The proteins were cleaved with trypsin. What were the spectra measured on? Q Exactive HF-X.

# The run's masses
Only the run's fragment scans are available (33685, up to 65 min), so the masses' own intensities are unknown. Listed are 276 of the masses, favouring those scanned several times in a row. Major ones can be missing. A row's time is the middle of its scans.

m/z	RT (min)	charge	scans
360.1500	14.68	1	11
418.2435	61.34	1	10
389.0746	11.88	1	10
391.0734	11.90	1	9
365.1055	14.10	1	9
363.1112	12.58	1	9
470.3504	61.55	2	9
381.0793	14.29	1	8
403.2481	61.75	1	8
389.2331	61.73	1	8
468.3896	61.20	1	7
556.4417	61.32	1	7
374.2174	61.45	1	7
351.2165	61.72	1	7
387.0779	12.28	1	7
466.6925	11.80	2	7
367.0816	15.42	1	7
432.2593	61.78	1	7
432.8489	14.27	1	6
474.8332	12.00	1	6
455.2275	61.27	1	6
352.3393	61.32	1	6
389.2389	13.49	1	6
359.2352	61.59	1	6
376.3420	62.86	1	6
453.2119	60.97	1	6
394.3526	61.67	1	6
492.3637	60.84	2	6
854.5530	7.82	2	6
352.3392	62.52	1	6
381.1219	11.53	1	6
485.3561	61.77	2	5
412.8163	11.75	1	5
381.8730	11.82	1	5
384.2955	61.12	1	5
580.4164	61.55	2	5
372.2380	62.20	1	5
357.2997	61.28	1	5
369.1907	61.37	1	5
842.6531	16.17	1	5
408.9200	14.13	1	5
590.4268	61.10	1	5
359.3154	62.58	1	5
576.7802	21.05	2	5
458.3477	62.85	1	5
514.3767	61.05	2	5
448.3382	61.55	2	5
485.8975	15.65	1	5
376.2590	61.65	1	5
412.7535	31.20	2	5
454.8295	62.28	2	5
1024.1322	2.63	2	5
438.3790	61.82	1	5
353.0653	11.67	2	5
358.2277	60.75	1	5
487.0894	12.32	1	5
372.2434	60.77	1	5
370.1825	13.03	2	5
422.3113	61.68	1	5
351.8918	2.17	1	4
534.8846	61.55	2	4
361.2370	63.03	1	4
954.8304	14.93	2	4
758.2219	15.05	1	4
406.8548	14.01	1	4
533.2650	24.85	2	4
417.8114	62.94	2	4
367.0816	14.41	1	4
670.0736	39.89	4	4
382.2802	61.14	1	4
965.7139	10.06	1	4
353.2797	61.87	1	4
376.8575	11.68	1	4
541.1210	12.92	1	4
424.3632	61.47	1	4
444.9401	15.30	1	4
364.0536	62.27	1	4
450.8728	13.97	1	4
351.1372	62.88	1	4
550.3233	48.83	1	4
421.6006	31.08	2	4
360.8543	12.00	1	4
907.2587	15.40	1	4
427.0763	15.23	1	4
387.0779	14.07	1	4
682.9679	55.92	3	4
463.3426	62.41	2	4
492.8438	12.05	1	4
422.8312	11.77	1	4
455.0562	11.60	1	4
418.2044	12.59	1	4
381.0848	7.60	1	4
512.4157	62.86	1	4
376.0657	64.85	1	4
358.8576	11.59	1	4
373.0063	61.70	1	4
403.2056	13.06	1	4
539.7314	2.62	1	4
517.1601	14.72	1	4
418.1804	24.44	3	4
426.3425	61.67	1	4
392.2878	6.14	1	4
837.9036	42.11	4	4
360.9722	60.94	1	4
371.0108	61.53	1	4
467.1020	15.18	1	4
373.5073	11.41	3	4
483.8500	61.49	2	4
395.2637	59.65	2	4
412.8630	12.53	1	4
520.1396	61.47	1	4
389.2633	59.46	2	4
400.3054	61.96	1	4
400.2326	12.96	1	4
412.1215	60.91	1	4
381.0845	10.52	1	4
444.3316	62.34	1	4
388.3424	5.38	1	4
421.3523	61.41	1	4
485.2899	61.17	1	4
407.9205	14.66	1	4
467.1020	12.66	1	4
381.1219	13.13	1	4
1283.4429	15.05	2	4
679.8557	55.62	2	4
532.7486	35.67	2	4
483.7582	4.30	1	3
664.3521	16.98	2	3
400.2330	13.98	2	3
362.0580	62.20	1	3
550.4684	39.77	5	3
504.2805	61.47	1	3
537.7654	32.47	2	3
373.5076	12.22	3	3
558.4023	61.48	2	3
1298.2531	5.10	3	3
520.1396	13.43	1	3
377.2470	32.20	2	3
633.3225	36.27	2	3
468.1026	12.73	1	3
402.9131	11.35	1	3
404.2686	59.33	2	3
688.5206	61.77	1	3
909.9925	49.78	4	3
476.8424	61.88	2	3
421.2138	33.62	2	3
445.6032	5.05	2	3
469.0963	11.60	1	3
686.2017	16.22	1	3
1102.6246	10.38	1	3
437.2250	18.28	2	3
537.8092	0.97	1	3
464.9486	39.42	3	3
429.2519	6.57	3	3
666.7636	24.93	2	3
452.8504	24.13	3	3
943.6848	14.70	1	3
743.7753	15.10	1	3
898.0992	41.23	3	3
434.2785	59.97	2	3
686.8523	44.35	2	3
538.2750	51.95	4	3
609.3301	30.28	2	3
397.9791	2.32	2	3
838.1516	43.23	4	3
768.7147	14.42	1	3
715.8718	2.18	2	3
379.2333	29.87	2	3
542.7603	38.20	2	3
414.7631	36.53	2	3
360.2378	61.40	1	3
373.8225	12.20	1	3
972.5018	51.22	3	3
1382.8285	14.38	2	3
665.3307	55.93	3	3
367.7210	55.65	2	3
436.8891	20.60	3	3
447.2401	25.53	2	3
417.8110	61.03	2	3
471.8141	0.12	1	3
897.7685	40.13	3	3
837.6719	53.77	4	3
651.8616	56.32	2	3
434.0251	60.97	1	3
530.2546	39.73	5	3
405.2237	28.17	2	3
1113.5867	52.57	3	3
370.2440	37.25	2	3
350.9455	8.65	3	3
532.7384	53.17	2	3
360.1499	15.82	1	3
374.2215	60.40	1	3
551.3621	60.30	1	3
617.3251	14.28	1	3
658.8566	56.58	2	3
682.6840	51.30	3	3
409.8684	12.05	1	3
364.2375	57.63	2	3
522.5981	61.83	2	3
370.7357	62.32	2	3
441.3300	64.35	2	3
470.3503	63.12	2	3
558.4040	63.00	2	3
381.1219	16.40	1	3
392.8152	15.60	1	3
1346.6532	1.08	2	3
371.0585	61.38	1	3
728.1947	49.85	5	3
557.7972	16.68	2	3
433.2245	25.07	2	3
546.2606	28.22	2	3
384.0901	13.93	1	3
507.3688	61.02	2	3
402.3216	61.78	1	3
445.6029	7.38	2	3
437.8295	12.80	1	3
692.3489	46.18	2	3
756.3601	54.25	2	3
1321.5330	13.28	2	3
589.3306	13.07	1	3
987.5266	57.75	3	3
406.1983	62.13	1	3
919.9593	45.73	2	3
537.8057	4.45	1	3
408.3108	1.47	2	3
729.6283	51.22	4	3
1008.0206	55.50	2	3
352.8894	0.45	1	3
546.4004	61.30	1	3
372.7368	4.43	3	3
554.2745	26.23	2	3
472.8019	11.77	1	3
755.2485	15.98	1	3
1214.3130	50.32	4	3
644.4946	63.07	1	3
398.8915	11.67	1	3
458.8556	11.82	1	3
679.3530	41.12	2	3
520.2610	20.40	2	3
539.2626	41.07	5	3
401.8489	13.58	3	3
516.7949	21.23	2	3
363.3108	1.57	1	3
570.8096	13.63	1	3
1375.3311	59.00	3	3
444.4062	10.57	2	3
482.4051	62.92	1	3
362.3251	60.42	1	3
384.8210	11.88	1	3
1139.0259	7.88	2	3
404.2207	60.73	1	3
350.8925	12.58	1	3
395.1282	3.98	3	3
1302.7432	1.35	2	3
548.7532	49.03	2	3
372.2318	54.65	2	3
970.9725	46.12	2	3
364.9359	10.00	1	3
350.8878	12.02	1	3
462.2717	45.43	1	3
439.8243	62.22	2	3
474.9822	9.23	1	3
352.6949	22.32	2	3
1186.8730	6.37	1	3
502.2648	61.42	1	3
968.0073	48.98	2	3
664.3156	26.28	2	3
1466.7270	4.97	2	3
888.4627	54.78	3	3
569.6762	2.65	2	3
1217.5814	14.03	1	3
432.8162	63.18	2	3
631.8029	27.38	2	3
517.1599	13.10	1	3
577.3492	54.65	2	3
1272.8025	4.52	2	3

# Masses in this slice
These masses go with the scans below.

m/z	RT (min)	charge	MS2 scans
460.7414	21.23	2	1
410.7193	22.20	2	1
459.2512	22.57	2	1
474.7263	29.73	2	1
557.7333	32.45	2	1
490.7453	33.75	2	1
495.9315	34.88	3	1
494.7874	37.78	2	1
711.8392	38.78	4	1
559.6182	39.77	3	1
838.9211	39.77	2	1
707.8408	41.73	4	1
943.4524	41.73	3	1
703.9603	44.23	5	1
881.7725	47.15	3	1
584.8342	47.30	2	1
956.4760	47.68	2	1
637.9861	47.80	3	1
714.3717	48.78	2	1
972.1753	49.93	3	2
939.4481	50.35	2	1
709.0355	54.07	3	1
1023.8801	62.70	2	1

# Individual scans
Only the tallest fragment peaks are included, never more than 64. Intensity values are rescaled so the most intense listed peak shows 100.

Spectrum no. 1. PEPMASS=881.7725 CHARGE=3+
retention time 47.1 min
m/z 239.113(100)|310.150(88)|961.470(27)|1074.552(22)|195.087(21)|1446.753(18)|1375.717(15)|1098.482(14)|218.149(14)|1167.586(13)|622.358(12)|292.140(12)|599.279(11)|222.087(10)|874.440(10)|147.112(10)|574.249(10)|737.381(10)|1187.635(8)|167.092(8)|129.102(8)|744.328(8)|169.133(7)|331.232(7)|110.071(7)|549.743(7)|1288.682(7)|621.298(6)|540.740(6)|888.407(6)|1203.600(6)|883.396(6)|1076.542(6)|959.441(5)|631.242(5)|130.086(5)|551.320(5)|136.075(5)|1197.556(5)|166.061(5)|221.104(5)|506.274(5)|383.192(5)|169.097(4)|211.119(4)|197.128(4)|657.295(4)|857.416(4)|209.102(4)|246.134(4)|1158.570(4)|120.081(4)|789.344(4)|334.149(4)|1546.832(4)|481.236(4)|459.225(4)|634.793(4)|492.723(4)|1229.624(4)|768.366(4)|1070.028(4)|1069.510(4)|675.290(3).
Peptide candidates:
1. THAPVDFDTNVASTIISHDAGYIAK - confident
Labelled peaks: b2 (239.113), b3 (310.150), y9 (961.470), y10 (1074.552), y14 (1446.753), y13 (1375.717), b10 (1098.482), y2 (218.149), y22^2+ (1167.586), y6 (622.358), b3-18 (292.140), b11^2+ (599.279), y8 (874.440), y1 (147.112), internal PVDFD (574.249), y7 (737.381), y11 (1187.635), y1-18 (129.102), internal PV-28 (169.133), y3 (331.232), imm H (110.071), b10^2+ (549.743), y12 (1288.682), b6 (621.298), b10-18^2+ (540.740), b8 (883.396), y1-17 (130.086), y5 (551.320), imm Y (136.075), b11 (1197.556), b2-18 (221.104), b5 (506.274), internal APVD (383.192), internal AP (169.097), a2 (211.119), internal PV (197.128), y8-17 (857.416), internal HA (209.102), y22-18^2+ (1158.570), imm F (120.081), y9^2+ (481.236), internal PVDF (459.225), b12^2+ (634.793), b9^2+ (492.723), b7 (768.366), y20^2+ (1069.510)

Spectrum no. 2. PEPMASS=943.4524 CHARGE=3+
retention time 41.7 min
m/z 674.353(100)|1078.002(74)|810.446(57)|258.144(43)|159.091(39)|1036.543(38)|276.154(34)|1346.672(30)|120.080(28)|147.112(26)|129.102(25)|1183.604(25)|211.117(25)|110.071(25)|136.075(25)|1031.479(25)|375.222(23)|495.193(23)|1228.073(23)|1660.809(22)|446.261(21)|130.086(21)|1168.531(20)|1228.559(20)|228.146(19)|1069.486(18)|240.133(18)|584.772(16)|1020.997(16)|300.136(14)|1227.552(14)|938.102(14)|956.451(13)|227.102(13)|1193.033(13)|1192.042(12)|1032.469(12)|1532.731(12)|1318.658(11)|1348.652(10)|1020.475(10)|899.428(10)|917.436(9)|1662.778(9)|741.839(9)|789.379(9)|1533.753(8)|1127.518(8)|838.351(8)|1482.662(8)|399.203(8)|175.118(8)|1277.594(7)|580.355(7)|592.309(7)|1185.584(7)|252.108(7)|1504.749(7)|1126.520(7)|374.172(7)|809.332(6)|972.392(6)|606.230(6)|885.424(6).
Peptide candidates:
1. ARPAALTEPEFYWQHNQDPMAVEK - confident
Labelled peaks: y6 (674.353), b18^2+ (1078.002), b8 (810.446), y2-18 (258.144), imm W (159.091), b10 (1036.543), y2 (276.154), b12 (1346.672), imm F (120.080), y1 (147.112), y1-18 (129.102), b11 (1183.604), b2-17 (211.117), imm H (110.071), imm Y (136.075), y9 (1031.479), y3 (375.222), internal HNQD (495.193), b14 (1660.809), y4 (446.261), y1-17 (130.086), y10 (1168.531), b2 (228.146), b18-17^2+ (1069.486), internal PAA (240.133), y10^2+ (584.772), internal PMA (300.136), b21^2+ (1227.552), b16^2+ (956.451), internal EP (227.102), b20^2+ (1192.042), b13 (1532.731), b17^2+ (1020.475), b15^2+ (899.428), y8 (917.436), y12^2+ (741.839), y7 (789.379), y12 (1482.662), internal PMAV (399.203), b6 (580.355), b11^2+ (592.309), internal HN (252.108), a13 (1504.749), b19^2+ (1126.520), internal PEF (374.172)

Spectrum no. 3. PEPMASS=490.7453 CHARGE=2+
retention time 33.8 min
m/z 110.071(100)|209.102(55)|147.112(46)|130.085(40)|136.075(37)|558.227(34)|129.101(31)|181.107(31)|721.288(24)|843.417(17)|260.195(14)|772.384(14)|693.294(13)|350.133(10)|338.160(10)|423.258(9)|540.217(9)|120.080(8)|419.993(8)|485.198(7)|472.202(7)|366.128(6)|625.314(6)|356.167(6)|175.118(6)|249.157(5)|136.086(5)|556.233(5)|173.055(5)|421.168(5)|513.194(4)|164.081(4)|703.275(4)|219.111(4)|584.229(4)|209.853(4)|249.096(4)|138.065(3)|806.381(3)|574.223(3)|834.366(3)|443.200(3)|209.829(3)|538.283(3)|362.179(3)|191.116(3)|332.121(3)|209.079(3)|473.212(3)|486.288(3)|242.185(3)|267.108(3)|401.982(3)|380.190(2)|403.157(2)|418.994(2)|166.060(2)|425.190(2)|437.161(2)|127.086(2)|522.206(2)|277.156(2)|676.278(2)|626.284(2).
Peptide candidates:
1. HAFSDYLK - confident
Labelled peaks: imm H (110.071), b2 (209.102), y1 (147.112), y1-17 (130.085), imm Y (136.075), b5 (558.227), y1-18 (129.101), a2 (181.107), b6 (721.288), y7 (843.417), y2 (260.195), y6 (772.384), a6 (693.294), internal FSD (350.133), b3-18 (338.160), y3 (423.258), b5-18 (540.217), imm F (120.080), internal SDY (366.128), y5 (625.314), b3 (356.167), internal AFSD (421.168), internal FSDY (513.194), b6-18 (703.275), internal AF (219.111), a7 (806.381), b7 (834.366), b4 (443.200), y4 (538.283), internal AF-28 (191.116), internal FSD-18 (332.121), y2-18 (242.185), b4-18 (425.190)

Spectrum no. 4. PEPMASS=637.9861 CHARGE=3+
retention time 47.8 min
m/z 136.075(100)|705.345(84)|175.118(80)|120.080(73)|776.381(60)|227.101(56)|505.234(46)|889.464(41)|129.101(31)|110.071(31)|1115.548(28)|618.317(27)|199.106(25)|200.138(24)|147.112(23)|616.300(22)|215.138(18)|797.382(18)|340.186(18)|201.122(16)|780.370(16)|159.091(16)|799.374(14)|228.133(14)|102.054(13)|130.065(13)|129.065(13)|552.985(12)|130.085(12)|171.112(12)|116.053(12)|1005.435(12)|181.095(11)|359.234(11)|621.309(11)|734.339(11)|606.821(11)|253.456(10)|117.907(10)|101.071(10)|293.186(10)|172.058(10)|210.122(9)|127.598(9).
Peptide candidates:
1. QVTGTFYPELASLNTDR - confident
Labelled peaks: imm Y (136.075), y6 (705.345), y1 (175.118), imm F (120.080), y7 (776.381), internal PE (227.101), y4 (505.234), y8 (889.464), y10 (1115.548), y5 (618.317), internal PE-28 (199.106), a2 (200.138), b6-18 (616.300), b7 (797.382), internal PEL (340.186), internal VT (201.122), b7-17 (780.370), b2 (228.133), imm E (102.054), a1 (101.071), b2-18 (210.122)

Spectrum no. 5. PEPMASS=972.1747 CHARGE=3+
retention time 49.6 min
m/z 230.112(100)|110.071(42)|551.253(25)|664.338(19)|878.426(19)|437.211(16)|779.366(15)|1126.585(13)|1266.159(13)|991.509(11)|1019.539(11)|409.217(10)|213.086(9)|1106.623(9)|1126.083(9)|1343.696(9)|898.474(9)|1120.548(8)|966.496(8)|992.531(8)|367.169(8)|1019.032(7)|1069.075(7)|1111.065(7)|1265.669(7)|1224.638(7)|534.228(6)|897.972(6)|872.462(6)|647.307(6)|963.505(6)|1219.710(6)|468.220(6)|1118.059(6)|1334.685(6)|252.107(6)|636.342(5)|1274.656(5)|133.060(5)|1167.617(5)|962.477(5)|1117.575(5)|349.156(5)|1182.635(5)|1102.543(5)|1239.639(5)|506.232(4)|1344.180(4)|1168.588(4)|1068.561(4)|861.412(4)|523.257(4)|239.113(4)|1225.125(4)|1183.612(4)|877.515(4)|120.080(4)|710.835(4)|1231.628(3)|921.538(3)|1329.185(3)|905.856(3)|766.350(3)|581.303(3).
Peptide candidates: no peptide assigned

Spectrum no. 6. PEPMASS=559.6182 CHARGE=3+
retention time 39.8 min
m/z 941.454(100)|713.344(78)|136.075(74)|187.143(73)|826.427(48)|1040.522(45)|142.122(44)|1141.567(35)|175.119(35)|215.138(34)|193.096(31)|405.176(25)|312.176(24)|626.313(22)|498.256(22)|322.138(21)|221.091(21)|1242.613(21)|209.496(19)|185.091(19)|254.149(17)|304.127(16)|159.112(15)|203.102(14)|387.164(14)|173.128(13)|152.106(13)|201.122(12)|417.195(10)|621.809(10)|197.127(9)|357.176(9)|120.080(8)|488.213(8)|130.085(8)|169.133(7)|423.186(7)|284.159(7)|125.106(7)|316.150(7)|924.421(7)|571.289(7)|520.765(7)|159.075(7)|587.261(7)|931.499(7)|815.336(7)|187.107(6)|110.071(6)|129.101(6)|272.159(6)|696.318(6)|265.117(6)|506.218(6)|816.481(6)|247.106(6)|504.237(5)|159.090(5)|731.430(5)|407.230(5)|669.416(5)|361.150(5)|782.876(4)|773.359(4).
Peptide candidates:
1. ITGYTTVDISQWHR - confident
Labelled peaks: y7 (941.454), y5 (713.344), imm Y (136.075), a2 (187.143), y6 (826.427), y8 (1040.522), y9 (1141.567), y1 (175.119), b2 (215.138), internal GY-28 (193.096), y2 (312.176), y4 (626.313), y3 (498.256), internal TGY (322.138), internal GY (221.091), y10 (1242.613), internal TT-18 (185.091), b3-18 (254.149), internal TGY-18 (304.127), internal TT (203.102), internal TV-28 (173.128), internal TV (201.122), internal TTVD (417.195), y10^2+ (621.809), b2-18 (197.127), y5^2+ (357.176), internal TGYT (423.186), internal TVD (316.150), y7-17 (924.421), y9^2+ (571.289), y8^2+ (520.765), internal TG (159.075), imm H (110.071), b3 (272.159), y5-17 (696.318), internal YT (265.117), internal YT-18 (247.106), imm W (159.090)

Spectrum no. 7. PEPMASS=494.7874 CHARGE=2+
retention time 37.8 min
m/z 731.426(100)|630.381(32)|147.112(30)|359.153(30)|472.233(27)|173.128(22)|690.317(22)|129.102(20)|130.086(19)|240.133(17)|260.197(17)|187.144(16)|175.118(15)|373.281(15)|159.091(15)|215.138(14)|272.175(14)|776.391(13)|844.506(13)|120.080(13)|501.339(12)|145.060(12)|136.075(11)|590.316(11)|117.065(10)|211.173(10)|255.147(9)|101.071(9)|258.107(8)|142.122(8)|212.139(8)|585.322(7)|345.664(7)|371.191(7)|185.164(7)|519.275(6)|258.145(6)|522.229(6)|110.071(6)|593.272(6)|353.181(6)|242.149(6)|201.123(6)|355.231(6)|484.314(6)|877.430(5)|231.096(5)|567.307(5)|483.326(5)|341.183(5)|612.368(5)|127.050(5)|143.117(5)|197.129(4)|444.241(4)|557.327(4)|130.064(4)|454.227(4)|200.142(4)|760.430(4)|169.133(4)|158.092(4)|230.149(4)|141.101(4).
Peptide candidates:
1. GSITEQLLK - confident
Labelled peaks: y6 (731.426), y5 (630.381), y1 (147.112), internal TEQ (359.153), internal SI-28 (173.128), y1-18 (129.102), y1-17 (130.086), b3-18 (240.133), y2 (260.197), internal IT-28 (187.144), y3 (373.281), internal IT (215.138), y7 (844.506), y4 (501.339), b2 (145.060), a2 (117.065), imm Q (101.071), internal EQ (258.107), internal EQL (371.191), b3 (258.145), internal EQL-18 (353.181), internal QL (242.149), internal SI (201.123), internal QLL (355.231), y4-17 (484.314), internal TE (231.096), y4-18 (483.326), b4-18 (341.183), y5-18 (612.368), b2-18 (127.050), internal IT-18 (197.129), a3 (230.149)

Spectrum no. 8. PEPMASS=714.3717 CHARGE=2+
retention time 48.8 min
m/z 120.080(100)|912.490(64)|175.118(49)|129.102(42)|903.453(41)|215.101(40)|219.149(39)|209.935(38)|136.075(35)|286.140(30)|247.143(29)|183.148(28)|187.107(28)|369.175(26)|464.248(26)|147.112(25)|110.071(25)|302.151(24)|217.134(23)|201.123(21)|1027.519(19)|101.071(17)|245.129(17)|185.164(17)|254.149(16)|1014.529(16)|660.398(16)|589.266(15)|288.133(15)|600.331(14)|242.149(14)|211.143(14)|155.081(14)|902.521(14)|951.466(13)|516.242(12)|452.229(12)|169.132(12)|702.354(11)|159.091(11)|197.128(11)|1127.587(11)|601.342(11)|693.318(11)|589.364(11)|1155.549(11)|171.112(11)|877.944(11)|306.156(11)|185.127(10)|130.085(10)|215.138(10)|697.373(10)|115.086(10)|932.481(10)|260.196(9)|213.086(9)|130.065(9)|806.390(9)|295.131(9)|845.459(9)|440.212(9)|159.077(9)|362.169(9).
Peptide candidates:
1. FPGVDPILGPEMR - confident
Labelled peaks: imm F (120.080), y8 (912.490), y1 (175.118), internal PGVD (369.175), b3 (302.151), a2 (217.134), y9 (1027.519), b2 (245.129), internal PGV (254.149), y5 (589.266), b5 (516.242), y6 (702.354), y2 (306.156)

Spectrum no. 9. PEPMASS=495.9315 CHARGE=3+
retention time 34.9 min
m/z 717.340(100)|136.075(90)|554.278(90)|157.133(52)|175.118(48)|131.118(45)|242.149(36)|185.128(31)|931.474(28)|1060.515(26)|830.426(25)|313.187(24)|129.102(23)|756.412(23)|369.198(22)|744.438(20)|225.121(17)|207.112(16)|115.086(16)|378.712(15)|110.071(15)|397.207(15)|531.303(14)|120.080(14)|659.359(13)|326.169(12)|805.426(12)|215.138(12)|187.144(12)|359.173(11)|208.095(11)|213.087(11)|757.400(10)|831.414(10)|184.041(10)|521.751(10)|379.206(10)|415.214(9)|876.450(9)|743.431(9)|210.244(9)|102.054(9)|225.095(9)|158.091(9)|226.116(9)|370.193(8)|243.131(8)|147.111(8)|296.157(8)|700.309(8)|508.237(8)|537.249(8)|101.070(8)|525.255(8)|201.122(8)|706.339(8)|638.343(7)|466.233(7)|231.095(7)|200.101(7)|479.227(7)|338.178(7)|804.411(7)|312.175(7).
Peptide candidates:
1. LQAIETLYGQGHR - confident
Labelled peaks: y6 (717.340), imm Y (136.075), y5 (554.278), internal AI-28 (157.133), y1 (175.118), b2 (242.149), internal AI (185.128), y8 (931.474), y9 (1060.515), y7 (830.426), b3 (313.187), y3 (369.198), b2-17 (225.121), imm H (110.071), internal TL (215.138), internal TL-28 (187.144), y6^2+ (359.173), internal ET-18 (213.087), y9-18^2+ (521.751), internal AIET (415.214), imm E (102.054), y1-17 (158.091), internal IE (243.131), b3-17 (296.157), y6-17 (700.309), y5-17 (537.249), imm Q (101.070), b6-18 (638.343), internal ET (231.095), internal QA (200.101), y2 (312.175)

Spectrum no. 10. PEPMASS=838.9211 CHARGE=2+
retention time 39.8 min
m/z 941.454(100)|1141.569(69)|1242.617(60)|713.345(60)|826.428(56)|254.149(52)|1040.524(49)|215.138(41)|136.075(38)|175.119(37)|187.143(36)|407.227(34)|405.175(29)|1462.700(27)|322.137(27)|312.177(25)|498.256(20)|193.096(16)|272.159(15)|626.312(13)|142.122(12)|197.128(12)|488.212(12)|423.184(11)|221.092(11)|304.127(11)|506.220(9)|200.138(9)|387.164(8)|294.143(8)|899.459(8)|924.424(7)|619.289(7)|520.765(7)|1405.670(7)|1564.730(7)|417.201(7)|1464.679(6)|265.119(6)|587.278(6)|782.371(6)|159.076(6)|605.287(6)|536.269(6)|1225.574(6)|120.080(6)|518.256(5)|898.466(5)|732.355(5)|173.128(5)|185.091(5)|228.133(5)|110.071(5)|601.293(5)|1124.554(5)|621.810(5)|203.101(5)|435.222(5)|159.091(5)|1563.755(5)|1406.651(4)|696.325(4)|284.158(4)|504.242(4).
The same neutral mass as scan 6, in a different charge state and at about the same time. Recurring here: scan 6's y5, y6, y7, y8, y8^2+, y9, y10 and y10^2+.
Peptide candidates:
1. ITGYTTVDISQWHR - confident
Labelled peaks: y7 (941.454), y9 (1141.569), y10 (1242.617), y5 (713.345), y6 (826.428), b3-18 (254.149), y8 (1040.524), b2 (215.138), imm Y (136.075), y1 (175.119), a2 (187.143), a4 (407.227), y12 (1462.700), internal TGY (322.137), y2 (312.177), y3 (498.256), internal GY-28 (193.096), b3 (272.159), y4 (626.312), b2-18 (197.128), internal TGYT (423.184), internal GY (221.092), internal TGY-18 (304.127), y7-17 (924.424), y8^2+ (520.765), y11 (1405.670), internal YT (265.119), y13^2+ (782.371), internal TG (159.076), b5 (536.269), b5-18 (518.256), internal TT-18 (185.091), imm H (110.071), y10^2+ (621.810), internal TT (203.101), b4 (435.222), imm W (159.091), y13 (1563.755)

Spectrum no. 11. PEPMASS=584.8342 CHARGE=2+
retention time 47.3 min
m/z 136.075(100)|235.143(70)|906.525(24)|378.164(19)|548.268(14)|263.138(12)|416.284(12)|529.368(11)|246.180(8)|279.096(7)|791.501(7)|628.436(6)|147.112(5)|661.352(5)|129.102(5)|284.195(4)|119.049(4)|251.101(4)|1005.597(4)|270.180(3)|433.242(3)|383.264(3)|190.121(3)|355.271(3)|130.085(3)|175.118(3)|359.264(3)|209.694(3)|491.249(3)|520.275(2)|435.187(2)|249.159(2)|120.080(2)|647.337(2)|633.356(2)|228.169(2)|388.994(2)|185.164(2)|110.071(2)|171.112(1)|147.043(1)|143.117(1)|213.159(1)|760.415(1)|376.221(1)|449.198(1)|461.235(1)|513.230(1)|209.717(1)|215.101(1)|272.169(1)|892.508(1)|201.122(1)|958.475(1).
Peptide candidates:
1. YVDYVLGIVK - confident
Labelled peaks: imm Y (136.075), a2 (235.143), y8 (906.525), b3 (378.164), b2 (263.138), y4 (416.284), y5 (529.368), y2 (246.180), internal DY (279.096), y7 (791.501), y6 (628.436), y1 (147.112), y1-18 (129.102), internal LGI (284.195), internal DY-28 (251.101), y9 (1005.597), internal VLG (270.180), internal YVLG (433.242), internal VLGI (383.264), y1-17 (130.085), y3 (359.264), internal DYVL (491.249), y2-18 (228.169), internal VL-28 (185.164), internal LG (171.112), internal LG-28 (143.117), internal VL (213.159), internal YVL (376.221), internal VD (215.101)

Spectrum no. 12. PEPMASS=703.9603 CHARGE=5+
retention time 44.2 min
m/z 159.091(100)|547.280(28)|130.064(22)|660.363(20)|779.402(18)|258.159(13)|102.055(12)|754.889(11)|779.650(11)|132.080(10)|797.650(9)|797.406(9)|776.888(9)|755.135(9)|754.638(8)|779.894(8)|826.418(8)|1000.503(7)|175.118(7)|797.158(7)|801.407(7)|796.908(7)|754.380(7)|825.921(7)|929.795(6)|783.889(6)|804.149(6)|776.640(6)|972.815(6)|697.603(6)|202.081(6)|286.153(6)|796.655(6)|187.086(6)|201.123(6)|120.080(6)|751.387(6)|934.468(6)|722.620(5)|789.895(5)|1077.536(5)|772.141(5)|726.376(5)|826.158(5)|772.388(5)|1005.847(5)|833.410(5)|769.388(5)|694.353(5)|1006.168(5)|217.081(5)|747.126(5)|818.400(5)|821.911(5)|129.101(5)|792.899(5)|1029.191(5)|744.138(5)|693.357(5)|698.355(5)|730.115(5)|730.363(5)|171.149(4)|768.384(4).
Peptide candidates: not identified

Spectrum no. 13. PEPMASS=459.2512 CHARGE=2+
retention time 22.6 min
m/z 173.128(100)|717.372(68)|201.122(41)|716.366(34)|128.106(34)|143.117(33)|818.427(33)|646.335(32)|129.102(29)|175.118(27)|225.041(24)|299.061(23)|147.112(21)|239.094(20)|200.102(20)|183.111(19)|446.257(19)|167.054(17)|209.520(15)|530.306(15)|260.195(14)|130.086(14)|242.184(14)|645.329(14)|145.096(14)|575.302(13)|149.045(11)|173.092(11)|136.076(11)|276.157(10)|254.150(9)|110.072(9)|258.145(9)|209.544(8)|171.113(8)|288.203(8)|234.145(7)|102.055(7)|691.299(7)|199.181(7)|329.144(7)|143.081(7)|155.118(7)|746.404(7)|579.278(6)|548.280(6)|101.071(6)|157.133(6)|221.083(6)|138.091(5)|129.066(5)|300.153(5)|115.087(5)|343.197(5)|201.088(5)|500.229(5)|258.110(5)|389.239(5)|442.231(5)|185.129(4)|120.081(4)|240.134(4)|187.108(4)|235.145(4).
Peptide candidates:
1. VTAAEGLEK - confident
Labelled peaks: a2 (173.128), y7 (717.372), b2 (201.122), internal GL-28 (143.117), y8 (818.427), y6 (646.335), y1-18 (129.102), y1 (147.112), b2-18 (183.111), y4 (446.257), y1-17 (130.086), internal TA-28 (145.096), y5 (575.302), internal TA (173.092), y2 (276.157), b3-18 (254.150), y2-18 (258.145), internal GL (171.113), imm E (102.055), internal AAEG (329.144), internal AA (143.081), internal EGL (300.153), internal AA-28 (115.087), b4 (343.197), internal AE (201.088), y3 (389.239)

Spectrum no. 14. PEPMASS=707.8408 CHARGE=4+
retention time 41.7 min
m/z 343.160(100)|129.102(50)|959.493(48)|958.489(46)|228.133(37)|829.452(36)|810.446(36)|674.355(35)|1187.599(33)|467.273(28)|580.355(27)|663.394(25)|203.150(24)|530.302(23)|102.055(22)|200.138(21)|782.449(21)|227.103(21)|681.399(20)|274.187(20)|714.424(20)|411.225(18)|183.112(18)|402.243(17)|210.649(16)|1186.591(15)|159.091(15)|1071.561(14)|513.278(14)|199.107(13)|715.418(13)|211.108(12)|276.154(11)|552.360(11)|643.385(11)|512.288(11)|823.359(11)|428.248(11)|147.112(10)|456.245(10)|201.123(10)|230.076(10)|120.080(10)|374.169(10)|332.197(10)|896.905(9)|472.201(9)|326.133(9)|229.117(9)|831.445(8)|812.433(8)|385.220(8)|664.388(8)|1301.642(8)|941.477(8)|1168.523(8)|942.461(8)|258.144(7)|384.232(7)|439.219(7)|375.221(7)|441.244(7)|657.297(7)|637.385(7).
The same neutral mass as scan 2, in a different charge state and at about the same time. Recurring here: that scan's b6, b8, y1, y2, y3, y6 and y10.
Peptide candidates:
1. ARPAALTEPEFYWQHNQDPMAVEK - fairly confident
Labelled peaks: y1-18 (129.102), b8 (810.446), y6 (674.355), b5 (467.273), b6 (580.355), b7-18 (663.394), imm E (102.055), a8 (782.449), b7 (681.399), imm W (159.091), y2 (276.154), a6 (552.360), y13^2+ (823.359), y4-18 (428.248), y1 (147.112), imm F (120.080), internal PEF (374.169), b7-18^2+ (332.197), y14^2+ (896.905), y10 (1168.523), y2-18 (258.144), y3 (375.221)

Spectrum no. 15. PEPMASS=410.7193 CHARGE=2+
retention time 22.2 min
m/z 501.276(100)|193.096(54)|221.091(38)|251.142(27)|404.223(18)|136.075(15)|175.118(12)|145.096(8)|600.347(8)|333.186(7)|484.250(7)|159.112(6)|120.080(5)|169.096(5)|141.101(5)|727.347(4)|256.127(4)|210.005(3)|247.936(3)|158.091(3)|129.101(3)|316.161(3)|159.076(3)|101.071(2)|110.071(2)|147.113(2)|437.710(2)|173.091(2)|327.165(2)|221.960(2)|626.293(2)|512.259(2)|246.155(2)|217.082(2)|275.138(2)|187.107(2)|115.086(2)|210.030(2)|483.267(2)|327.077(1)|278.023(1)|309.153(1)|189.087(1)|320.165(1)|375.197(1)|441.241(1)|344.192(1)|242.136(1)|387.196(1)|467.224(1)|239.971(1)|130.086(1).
Peptide candidates:
1. GYVPASAR - confident
Labelled peaks: y5 (501.276), a2 (193.096), b2 (221.091), y5^2+ (251.142), y4 (404.223), imm Y (136.075), y1 (175.118), y6 (600.347), y3 (333.186), y5-17 (484.250), internal PA (169.096), internal PA-28 (141.101), internal PAS (256.127), y1-17 (158.091), y3-17 (316.161), internal AS (159.076), internal PASA (327.165), y2 (246.155), y5-18 (483.267), y5-18^2+ (242.136), y4-17 (387.196)

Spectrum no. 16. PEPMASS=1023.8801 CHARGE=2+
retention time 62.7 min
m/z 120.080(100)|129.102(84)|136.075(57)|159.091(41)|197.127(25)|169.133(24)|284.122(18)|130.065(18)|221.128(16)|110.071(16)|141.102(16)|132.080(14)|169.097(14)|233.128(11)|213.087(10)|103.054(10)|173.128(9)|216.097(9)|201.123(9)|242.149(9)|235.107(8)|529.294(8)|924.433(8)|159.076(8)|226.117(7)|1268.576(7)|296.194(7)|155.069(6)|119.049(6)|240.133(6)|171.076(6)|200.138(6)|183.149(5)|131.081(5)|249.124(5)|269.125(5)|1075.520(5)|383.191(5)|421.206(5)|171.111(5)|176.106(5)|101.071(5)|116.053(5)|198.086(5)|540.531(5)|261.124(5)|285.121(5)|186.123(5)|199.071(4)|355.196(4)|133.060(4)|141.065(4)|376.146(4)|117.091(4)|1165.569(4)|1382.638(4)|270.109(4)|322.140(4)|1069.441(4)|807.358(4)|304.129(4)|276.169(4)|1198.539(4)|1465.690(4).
Peptide candidates: unknown

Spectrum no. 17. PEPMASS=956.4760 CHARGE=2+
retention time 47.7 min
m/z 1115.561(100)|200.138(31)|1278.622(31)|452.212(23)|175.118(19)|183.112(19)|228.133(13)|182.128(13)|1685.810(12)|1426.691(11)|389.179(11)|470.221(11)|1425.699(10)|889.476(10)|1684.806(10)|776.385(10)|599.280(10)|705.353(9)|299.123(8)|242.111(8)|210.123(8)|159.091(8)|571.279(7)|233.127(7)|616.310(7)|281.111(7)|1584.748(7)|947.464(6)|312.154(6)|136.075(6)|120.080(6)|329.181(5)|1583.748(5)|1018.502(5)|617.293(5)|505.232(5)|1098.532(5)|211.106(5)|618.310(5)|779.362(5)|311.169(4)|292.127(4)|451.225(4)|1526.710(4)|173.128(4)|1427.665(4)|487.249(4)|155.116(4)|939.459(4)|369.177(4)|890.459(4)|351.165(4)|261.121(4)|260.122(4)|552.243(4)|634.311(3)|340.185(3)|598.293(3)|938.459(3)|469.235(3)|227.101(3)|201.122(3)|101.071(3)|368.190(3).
The same neutral mass as scan 4, at another charge and at about the same time. Shared peaks include that scan's b2, y1, y4, y5, y6, y7, y8 and y10.
Peptide candidates:
1. QVTGTFYPELASLNTDR - confident
Labelled peaks: y10 (1115.561), a2 (200.138), y11 (1278.622), y1 (175.118), internal VT-18 (183.112), b2 (228.133), y15 13C (1685.810), y12 13C (1426.691), b5-17 (470.221), y12 (1425.699), y8 (889.476), y15 (1684.806), y7 (776.385), y6 (705.353), internal TGT-18 (242.111), b2-18 (210.123), internal YP-28 (233.127), b6-18 (616.310), y14 13C (1584.748), p-18^2+ (947.464), b3-17 (312.154), imm Y (136.075), imm F (120.080), b3 (329.181), y14 (1583.748), y9 (1018.502), b6-17 (617.293), y4 (505.232), y10-17 (1098.532), b2-17 (211.106), y5 (618.310), b7-18 (779.362), b3-18 (311.169), internal VT-28 (173.128), b5 (487.249), b4-17 (369.177), internal YP (261.121), internal TGT (260.122), b6 (634.311), internal PEL (340.185), b5-18 (469.235), internal PE (227.101), internal VT (201.122), a1 (101.071), b4-18 (368.190)

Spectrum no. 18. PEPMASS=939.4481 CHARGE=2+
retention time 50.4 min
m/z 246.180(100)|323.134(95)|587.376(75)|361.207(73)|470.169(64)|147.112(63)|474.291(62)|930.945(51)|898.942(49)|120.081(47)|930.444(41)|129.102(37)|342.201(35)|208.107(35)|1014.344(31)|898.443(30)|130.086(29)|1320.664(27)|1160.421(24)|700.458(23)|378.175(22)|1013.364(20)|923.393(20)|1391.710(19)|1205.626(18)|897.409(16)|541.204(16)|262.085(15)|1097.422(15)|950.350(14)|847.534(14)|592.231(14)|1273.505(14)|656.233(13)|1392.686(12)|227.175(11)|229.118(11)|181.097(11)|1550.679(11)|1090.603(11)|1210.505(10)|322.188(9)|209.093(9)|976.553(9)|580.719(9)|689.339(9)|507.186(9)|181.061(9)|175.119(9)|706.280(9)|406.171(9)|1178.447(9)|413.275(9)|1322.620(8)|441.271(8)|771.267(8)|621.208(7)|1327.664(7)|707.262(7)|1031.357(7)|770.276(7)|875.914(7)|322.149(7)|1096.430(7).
Peptide candidates:
1. QPNM[Oxidation]ADDNEFILLDVK - confident
Labelled peaks: y2 (246.180), b3-17 (323.134), y5 (587.376), y3 (361.207), b4-17 (470.169), y1 (147.112), y4 (474.291), p-17^2+ (930.945), imm F (120.081), p-18^2+ (930.444), y1-18 (129.102), internal LLD (342.201), b2-18 (208.107), b9-17 (1014.344), y1-17 (130.086), y11 (1320.664), b10-18 (1160.421), y6 (700.458), b9-18 (1013.364), y12 (1391.710), y10 (1205.626), b5-17 (541.204), internal NM[Oxidation] (262.085), y7 (847.534), b11-18 (1273.505), b6-17 (656.233), internal IL (227.175), internal LD (229.118), y9 (1090.603), b2-17 (209.093), y8 (976.553), b10 (1178.447), internal LLDV (441.271), b7-17 (771.267), b9 (1031.357), b7-18 (770.276), b3-18 (322.149)

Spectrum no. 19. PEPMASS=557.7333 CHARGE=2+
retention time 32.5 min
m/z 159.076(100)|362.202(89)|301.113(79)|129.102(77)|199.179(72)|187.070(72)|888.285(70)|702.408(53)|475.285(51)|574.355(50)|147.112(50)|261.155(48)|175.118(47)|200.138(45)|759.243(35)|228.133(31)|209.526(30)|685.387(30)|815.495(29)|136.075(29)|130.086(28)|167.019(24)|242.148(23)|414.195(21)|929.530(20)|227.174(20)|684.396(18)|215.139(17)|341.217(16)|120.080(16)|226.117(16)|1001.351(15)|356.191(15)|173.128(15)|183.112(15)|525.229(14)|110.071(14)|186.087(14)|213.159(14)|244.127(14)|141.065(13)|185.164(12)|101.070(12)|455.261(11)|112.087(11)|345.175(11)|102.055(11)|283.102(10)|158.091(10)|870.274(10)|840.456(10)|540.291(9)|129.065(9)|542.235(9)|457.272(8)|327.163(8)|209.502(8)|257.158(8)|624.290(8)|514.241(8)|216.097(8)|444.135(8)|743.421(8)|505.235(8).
Peptide candidates: no confident match
Several fragments fit a peptide of similar m/z: DANLQVITNK (2+), giving y1 (147.112), b2 (187.070), y2 (261.155), b3 (301.113), y3 (362.202), y4 (475.285), y5 (574.355), y7 (815.495)

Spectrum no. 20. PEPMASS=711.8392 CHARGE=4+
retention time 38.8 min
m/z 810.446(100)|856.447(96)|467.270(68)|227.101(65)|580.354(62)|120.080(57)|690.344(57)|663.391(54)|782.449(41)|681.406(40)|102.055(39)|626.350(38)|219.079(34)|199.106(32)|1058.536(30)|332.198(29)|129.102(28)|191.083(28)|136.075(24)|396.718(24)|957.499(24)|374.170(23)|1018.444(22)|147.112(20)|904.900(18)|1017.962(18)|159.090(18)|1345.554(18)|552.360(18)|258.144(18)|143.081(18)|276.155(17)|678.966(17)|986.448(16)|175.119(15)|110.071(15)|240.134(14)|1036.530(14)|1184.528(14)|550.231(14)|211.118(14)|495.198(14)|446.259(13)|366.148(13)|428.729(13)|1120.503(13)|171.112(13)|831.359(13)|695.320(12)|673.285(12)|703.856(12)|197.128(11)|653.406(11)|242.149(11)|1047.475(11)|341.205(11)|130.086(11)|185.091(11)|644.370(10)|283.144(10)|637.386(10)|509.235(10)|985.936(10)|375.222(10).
Compared with scan 2, the neutral mass is about 15.99 Da heavier. Recurring here: scan 2's b6, b8, b10, y1, y2, y3 and y4. Moved by the same mass: that scan's y6 to 690.344, y9 to 1047.475, y10 to 1184.528.
Peptide candidates:
1. ARPAALTEPEFYWQHNQDPM[Oxidation]AVEK - confident
Labelled peaks: b8 (810.446), b5 (467.270), internal EP (227.101), b6 (580.354), imm F (120.080), y6 (690.344), b7-18 (663.391), a8 (782.449), b7 (681.406), imm E (102.055), y6-64 (626.350), internal M[Oxidation]A (219.079), internal EP-28 (199.106), b7-18^2+ (332.198), y1-18 (129.102), internal M[Oxidation]A-28 (191.083), imm Y (136.075), b8-18^2+ (396.718), internal PEF (374.170), y1 (147.112), y14^2+ (904.900), y16^2+ (1017.962), imm W (159.090), a6 (552.360), y2-18 (258.144), internal AA (143.081), y2 (276.155), y16^3+ (678.966), imm H (110.071), internal PAA (240.134), b10 (1036.530), y10 (1184.528), b2-17 (211.118), y4 (446.259), internal AV (171.112), y13^2+ (831.359), a7 (653.406), y9 (1047.475), b7^2+ (341.205), y1-17 (130.086), y3 (375.222)

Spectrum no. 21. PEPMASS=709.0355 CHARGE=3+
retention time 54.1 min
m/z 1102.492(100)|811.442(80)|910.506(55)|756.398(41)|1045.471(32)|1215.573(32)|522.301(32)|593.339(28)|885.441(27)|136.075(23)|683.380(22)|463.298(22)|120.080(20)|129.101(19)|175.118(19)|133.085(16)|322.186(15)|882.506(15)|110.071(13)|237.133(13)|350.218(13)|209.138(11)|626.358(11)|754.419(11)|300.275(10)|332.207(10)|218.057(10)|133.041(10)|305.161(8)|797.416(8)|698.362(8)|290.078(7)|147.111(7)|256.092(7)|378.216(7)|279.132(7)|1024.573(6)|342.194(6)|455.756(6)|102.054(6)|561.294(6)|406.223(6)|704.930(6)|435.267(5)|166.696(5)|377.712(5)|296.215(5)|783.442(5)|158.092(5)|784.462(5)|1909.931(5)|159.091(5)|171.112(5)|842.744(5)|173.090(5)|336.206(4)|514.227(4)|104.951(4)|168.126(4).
Peptide candidates:
1. HVIIYGAGVIGC[Carbamidomethyl]EYASIFR - confident
Labelled peaks: y9 (1102.492), b8 (811.442), b9 (910.506), y6 (756.398), y8 (1045.471), y10 (1215.573), y4 (522.301), y5 (593.339), y7 (885.441), imm Y (136.075), b6 (683.380), b4 (463.298), imm F (120.080), y1 (175.118), y2 (322.186), imm H (110.071), b2 (237.133), b3 (350.218), a2 (209.138), b5 (626.358), b7 (754.419), b3-18 (332.207), internal GC[Carbamidomethyl] (218.057), imm C(cam) (133.041), y2-17 (305.161), internal C[Carbamidomethyl]E (290.078), b6^2+ (342.194), b9^2+ (455.756), imm E (102.054), b8^2+ (406.223), y3 (435.267), b7^2+ (377.712), a8 (783.442), y1-17 (158.092), internal IG (171.112), y8-18^2+ (514.227)

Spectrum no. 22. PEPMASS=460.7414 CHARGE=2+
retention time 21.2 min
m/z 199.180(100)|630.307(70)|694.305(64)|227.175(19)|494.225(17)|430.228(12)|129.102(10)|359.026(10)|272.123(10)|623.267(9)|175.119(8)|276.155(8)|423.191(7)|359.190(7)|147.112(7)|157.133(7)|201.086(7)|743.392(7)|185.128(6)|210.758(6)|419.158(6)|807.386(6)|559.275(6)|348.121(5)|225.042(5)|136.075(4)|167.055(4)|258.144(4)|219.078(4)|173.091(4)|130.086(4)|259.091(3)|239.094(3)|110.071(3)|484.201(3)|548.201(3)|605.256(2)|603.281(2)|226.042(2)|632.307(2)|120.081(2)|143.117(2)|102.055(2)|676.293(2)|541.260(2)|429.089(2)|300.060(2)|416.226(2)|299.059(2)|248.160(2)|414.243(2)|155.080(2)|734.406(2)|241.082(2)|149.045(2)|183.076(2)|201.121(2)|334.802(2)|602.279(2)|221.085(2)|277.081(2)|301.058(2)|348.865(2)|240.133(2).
Peptide candidates:
1. LIAEAM[Oxidation]EK - tentative
2. IIAEAM[Oxidation]EK - tentative
These differ only by I and L, which have the same mass.
Labelled peaks (first sequence): a2 (199.180), y6-64 (630.307), y6 (694.305), b2 (227.175), y4 (494.225), y4-64 (430.228), y1-18 (129.102), internal AEA (272.123), y5 (623.267), y2 (276.155), y3 (423.191), y3-64 (359.190), y1 (147.112), internal IA-28 (157.133), internal AE (201.086), y7-64 (743.392), internal IA (185.128), internal AEAM[Oxidation] (419.158), y7 (807.386), internal EAM[Oxidation] (348.121), y2-18 (258.144), internal AM[Oxidation] (219.078), internal AE-28 (173.091), y1-17 (130.086), y5-18 (605.256), imm E (102.055), y6-18 (676.293), internal AE-18 (183.076)

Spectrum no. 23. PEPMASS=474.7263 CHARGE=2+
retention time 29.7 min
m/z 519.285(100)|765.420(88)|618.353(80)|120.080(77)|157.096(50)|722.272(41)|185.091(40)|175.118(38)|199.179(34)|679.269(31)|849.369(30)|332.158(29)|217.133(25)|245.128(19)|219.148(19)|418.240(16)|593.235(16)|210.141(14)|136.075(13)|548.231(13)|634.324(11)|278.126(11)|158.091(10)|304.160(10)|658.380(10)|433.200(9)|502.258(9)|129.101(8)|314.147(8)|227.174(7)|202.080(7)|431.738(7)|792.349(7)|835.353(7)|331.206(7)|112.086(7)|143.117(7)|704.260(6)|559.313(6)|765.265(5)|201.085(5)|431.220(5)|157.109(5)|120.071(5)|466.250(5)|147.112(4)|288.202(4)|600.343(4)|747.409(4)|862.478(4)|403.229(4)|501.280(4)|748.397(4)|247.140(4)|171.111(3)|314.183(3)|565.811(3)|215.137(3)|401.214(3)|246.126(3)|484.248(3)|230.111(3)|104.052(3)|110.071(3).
Peptide candidates:
1. VGIMDEER - confident
Labelled peaks: b2 (157.096), y1 (175.118), y5 (679.269), y7 (849.369), y4 (548.231), y1-17 (158.091), y2 (304.160), y3 (433.200), a2 (129.101), y6 (792.349), imm R-17 (112.086), b4 (401.214), imm M (104.052)
Probably mixed in: SPFVTSGVR (2+), giving b2 (185.091), y3 (331.206), b3 (332.158), y4 (418.240), y5 (519.285), y6 (618.353), y7 (765.420)

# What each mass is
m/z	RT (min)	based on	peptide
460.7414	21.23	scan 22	LIAEAM[Oxidation]EK (I or L uncertain)
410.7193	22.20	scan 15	GYVPASAR
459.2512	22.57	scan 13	VTAAEGLEK
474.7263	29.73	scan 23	VGIMDEER
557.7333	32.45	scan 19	not assigned
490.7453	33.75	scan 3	HAFSDYLK
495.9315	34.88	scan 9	LQAIETLYGQGHR
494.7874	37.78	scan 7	GSITEQLLK
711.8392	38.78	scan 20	ARPAALTEPEFYWQHNQDPM[Oxidation]AVEK
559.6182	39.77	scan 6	ITGYTTVDISQWHR
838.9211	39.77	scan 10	ITGYTTVDISQWHR
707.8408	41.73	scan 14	ARPAALTEPEFYWQHNQDPMAVEK
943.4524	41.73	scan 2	ARPAALTEPEFYWQHNQDPMAVEK
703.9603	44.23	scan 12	not assigned
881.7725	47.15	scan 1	THAPVDFDTNVASTIISHDAGYIAK
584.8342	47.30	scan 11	YVDYVLGIVK
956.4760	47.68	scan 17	QVTGTFYPELASLNTDR
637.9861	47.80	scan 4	QVTGTFYPELASLNTDR
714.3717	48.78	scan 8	FPGVDPILGPEMR
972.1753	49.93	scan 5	not assigned
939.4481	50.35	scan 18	QPNM[Oxidation]ADDNEFILLDVK
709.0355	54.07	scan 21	HVIIYGAGVIGC[Carbamidomethyl]EYASIFR
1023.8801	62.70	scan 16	not assigned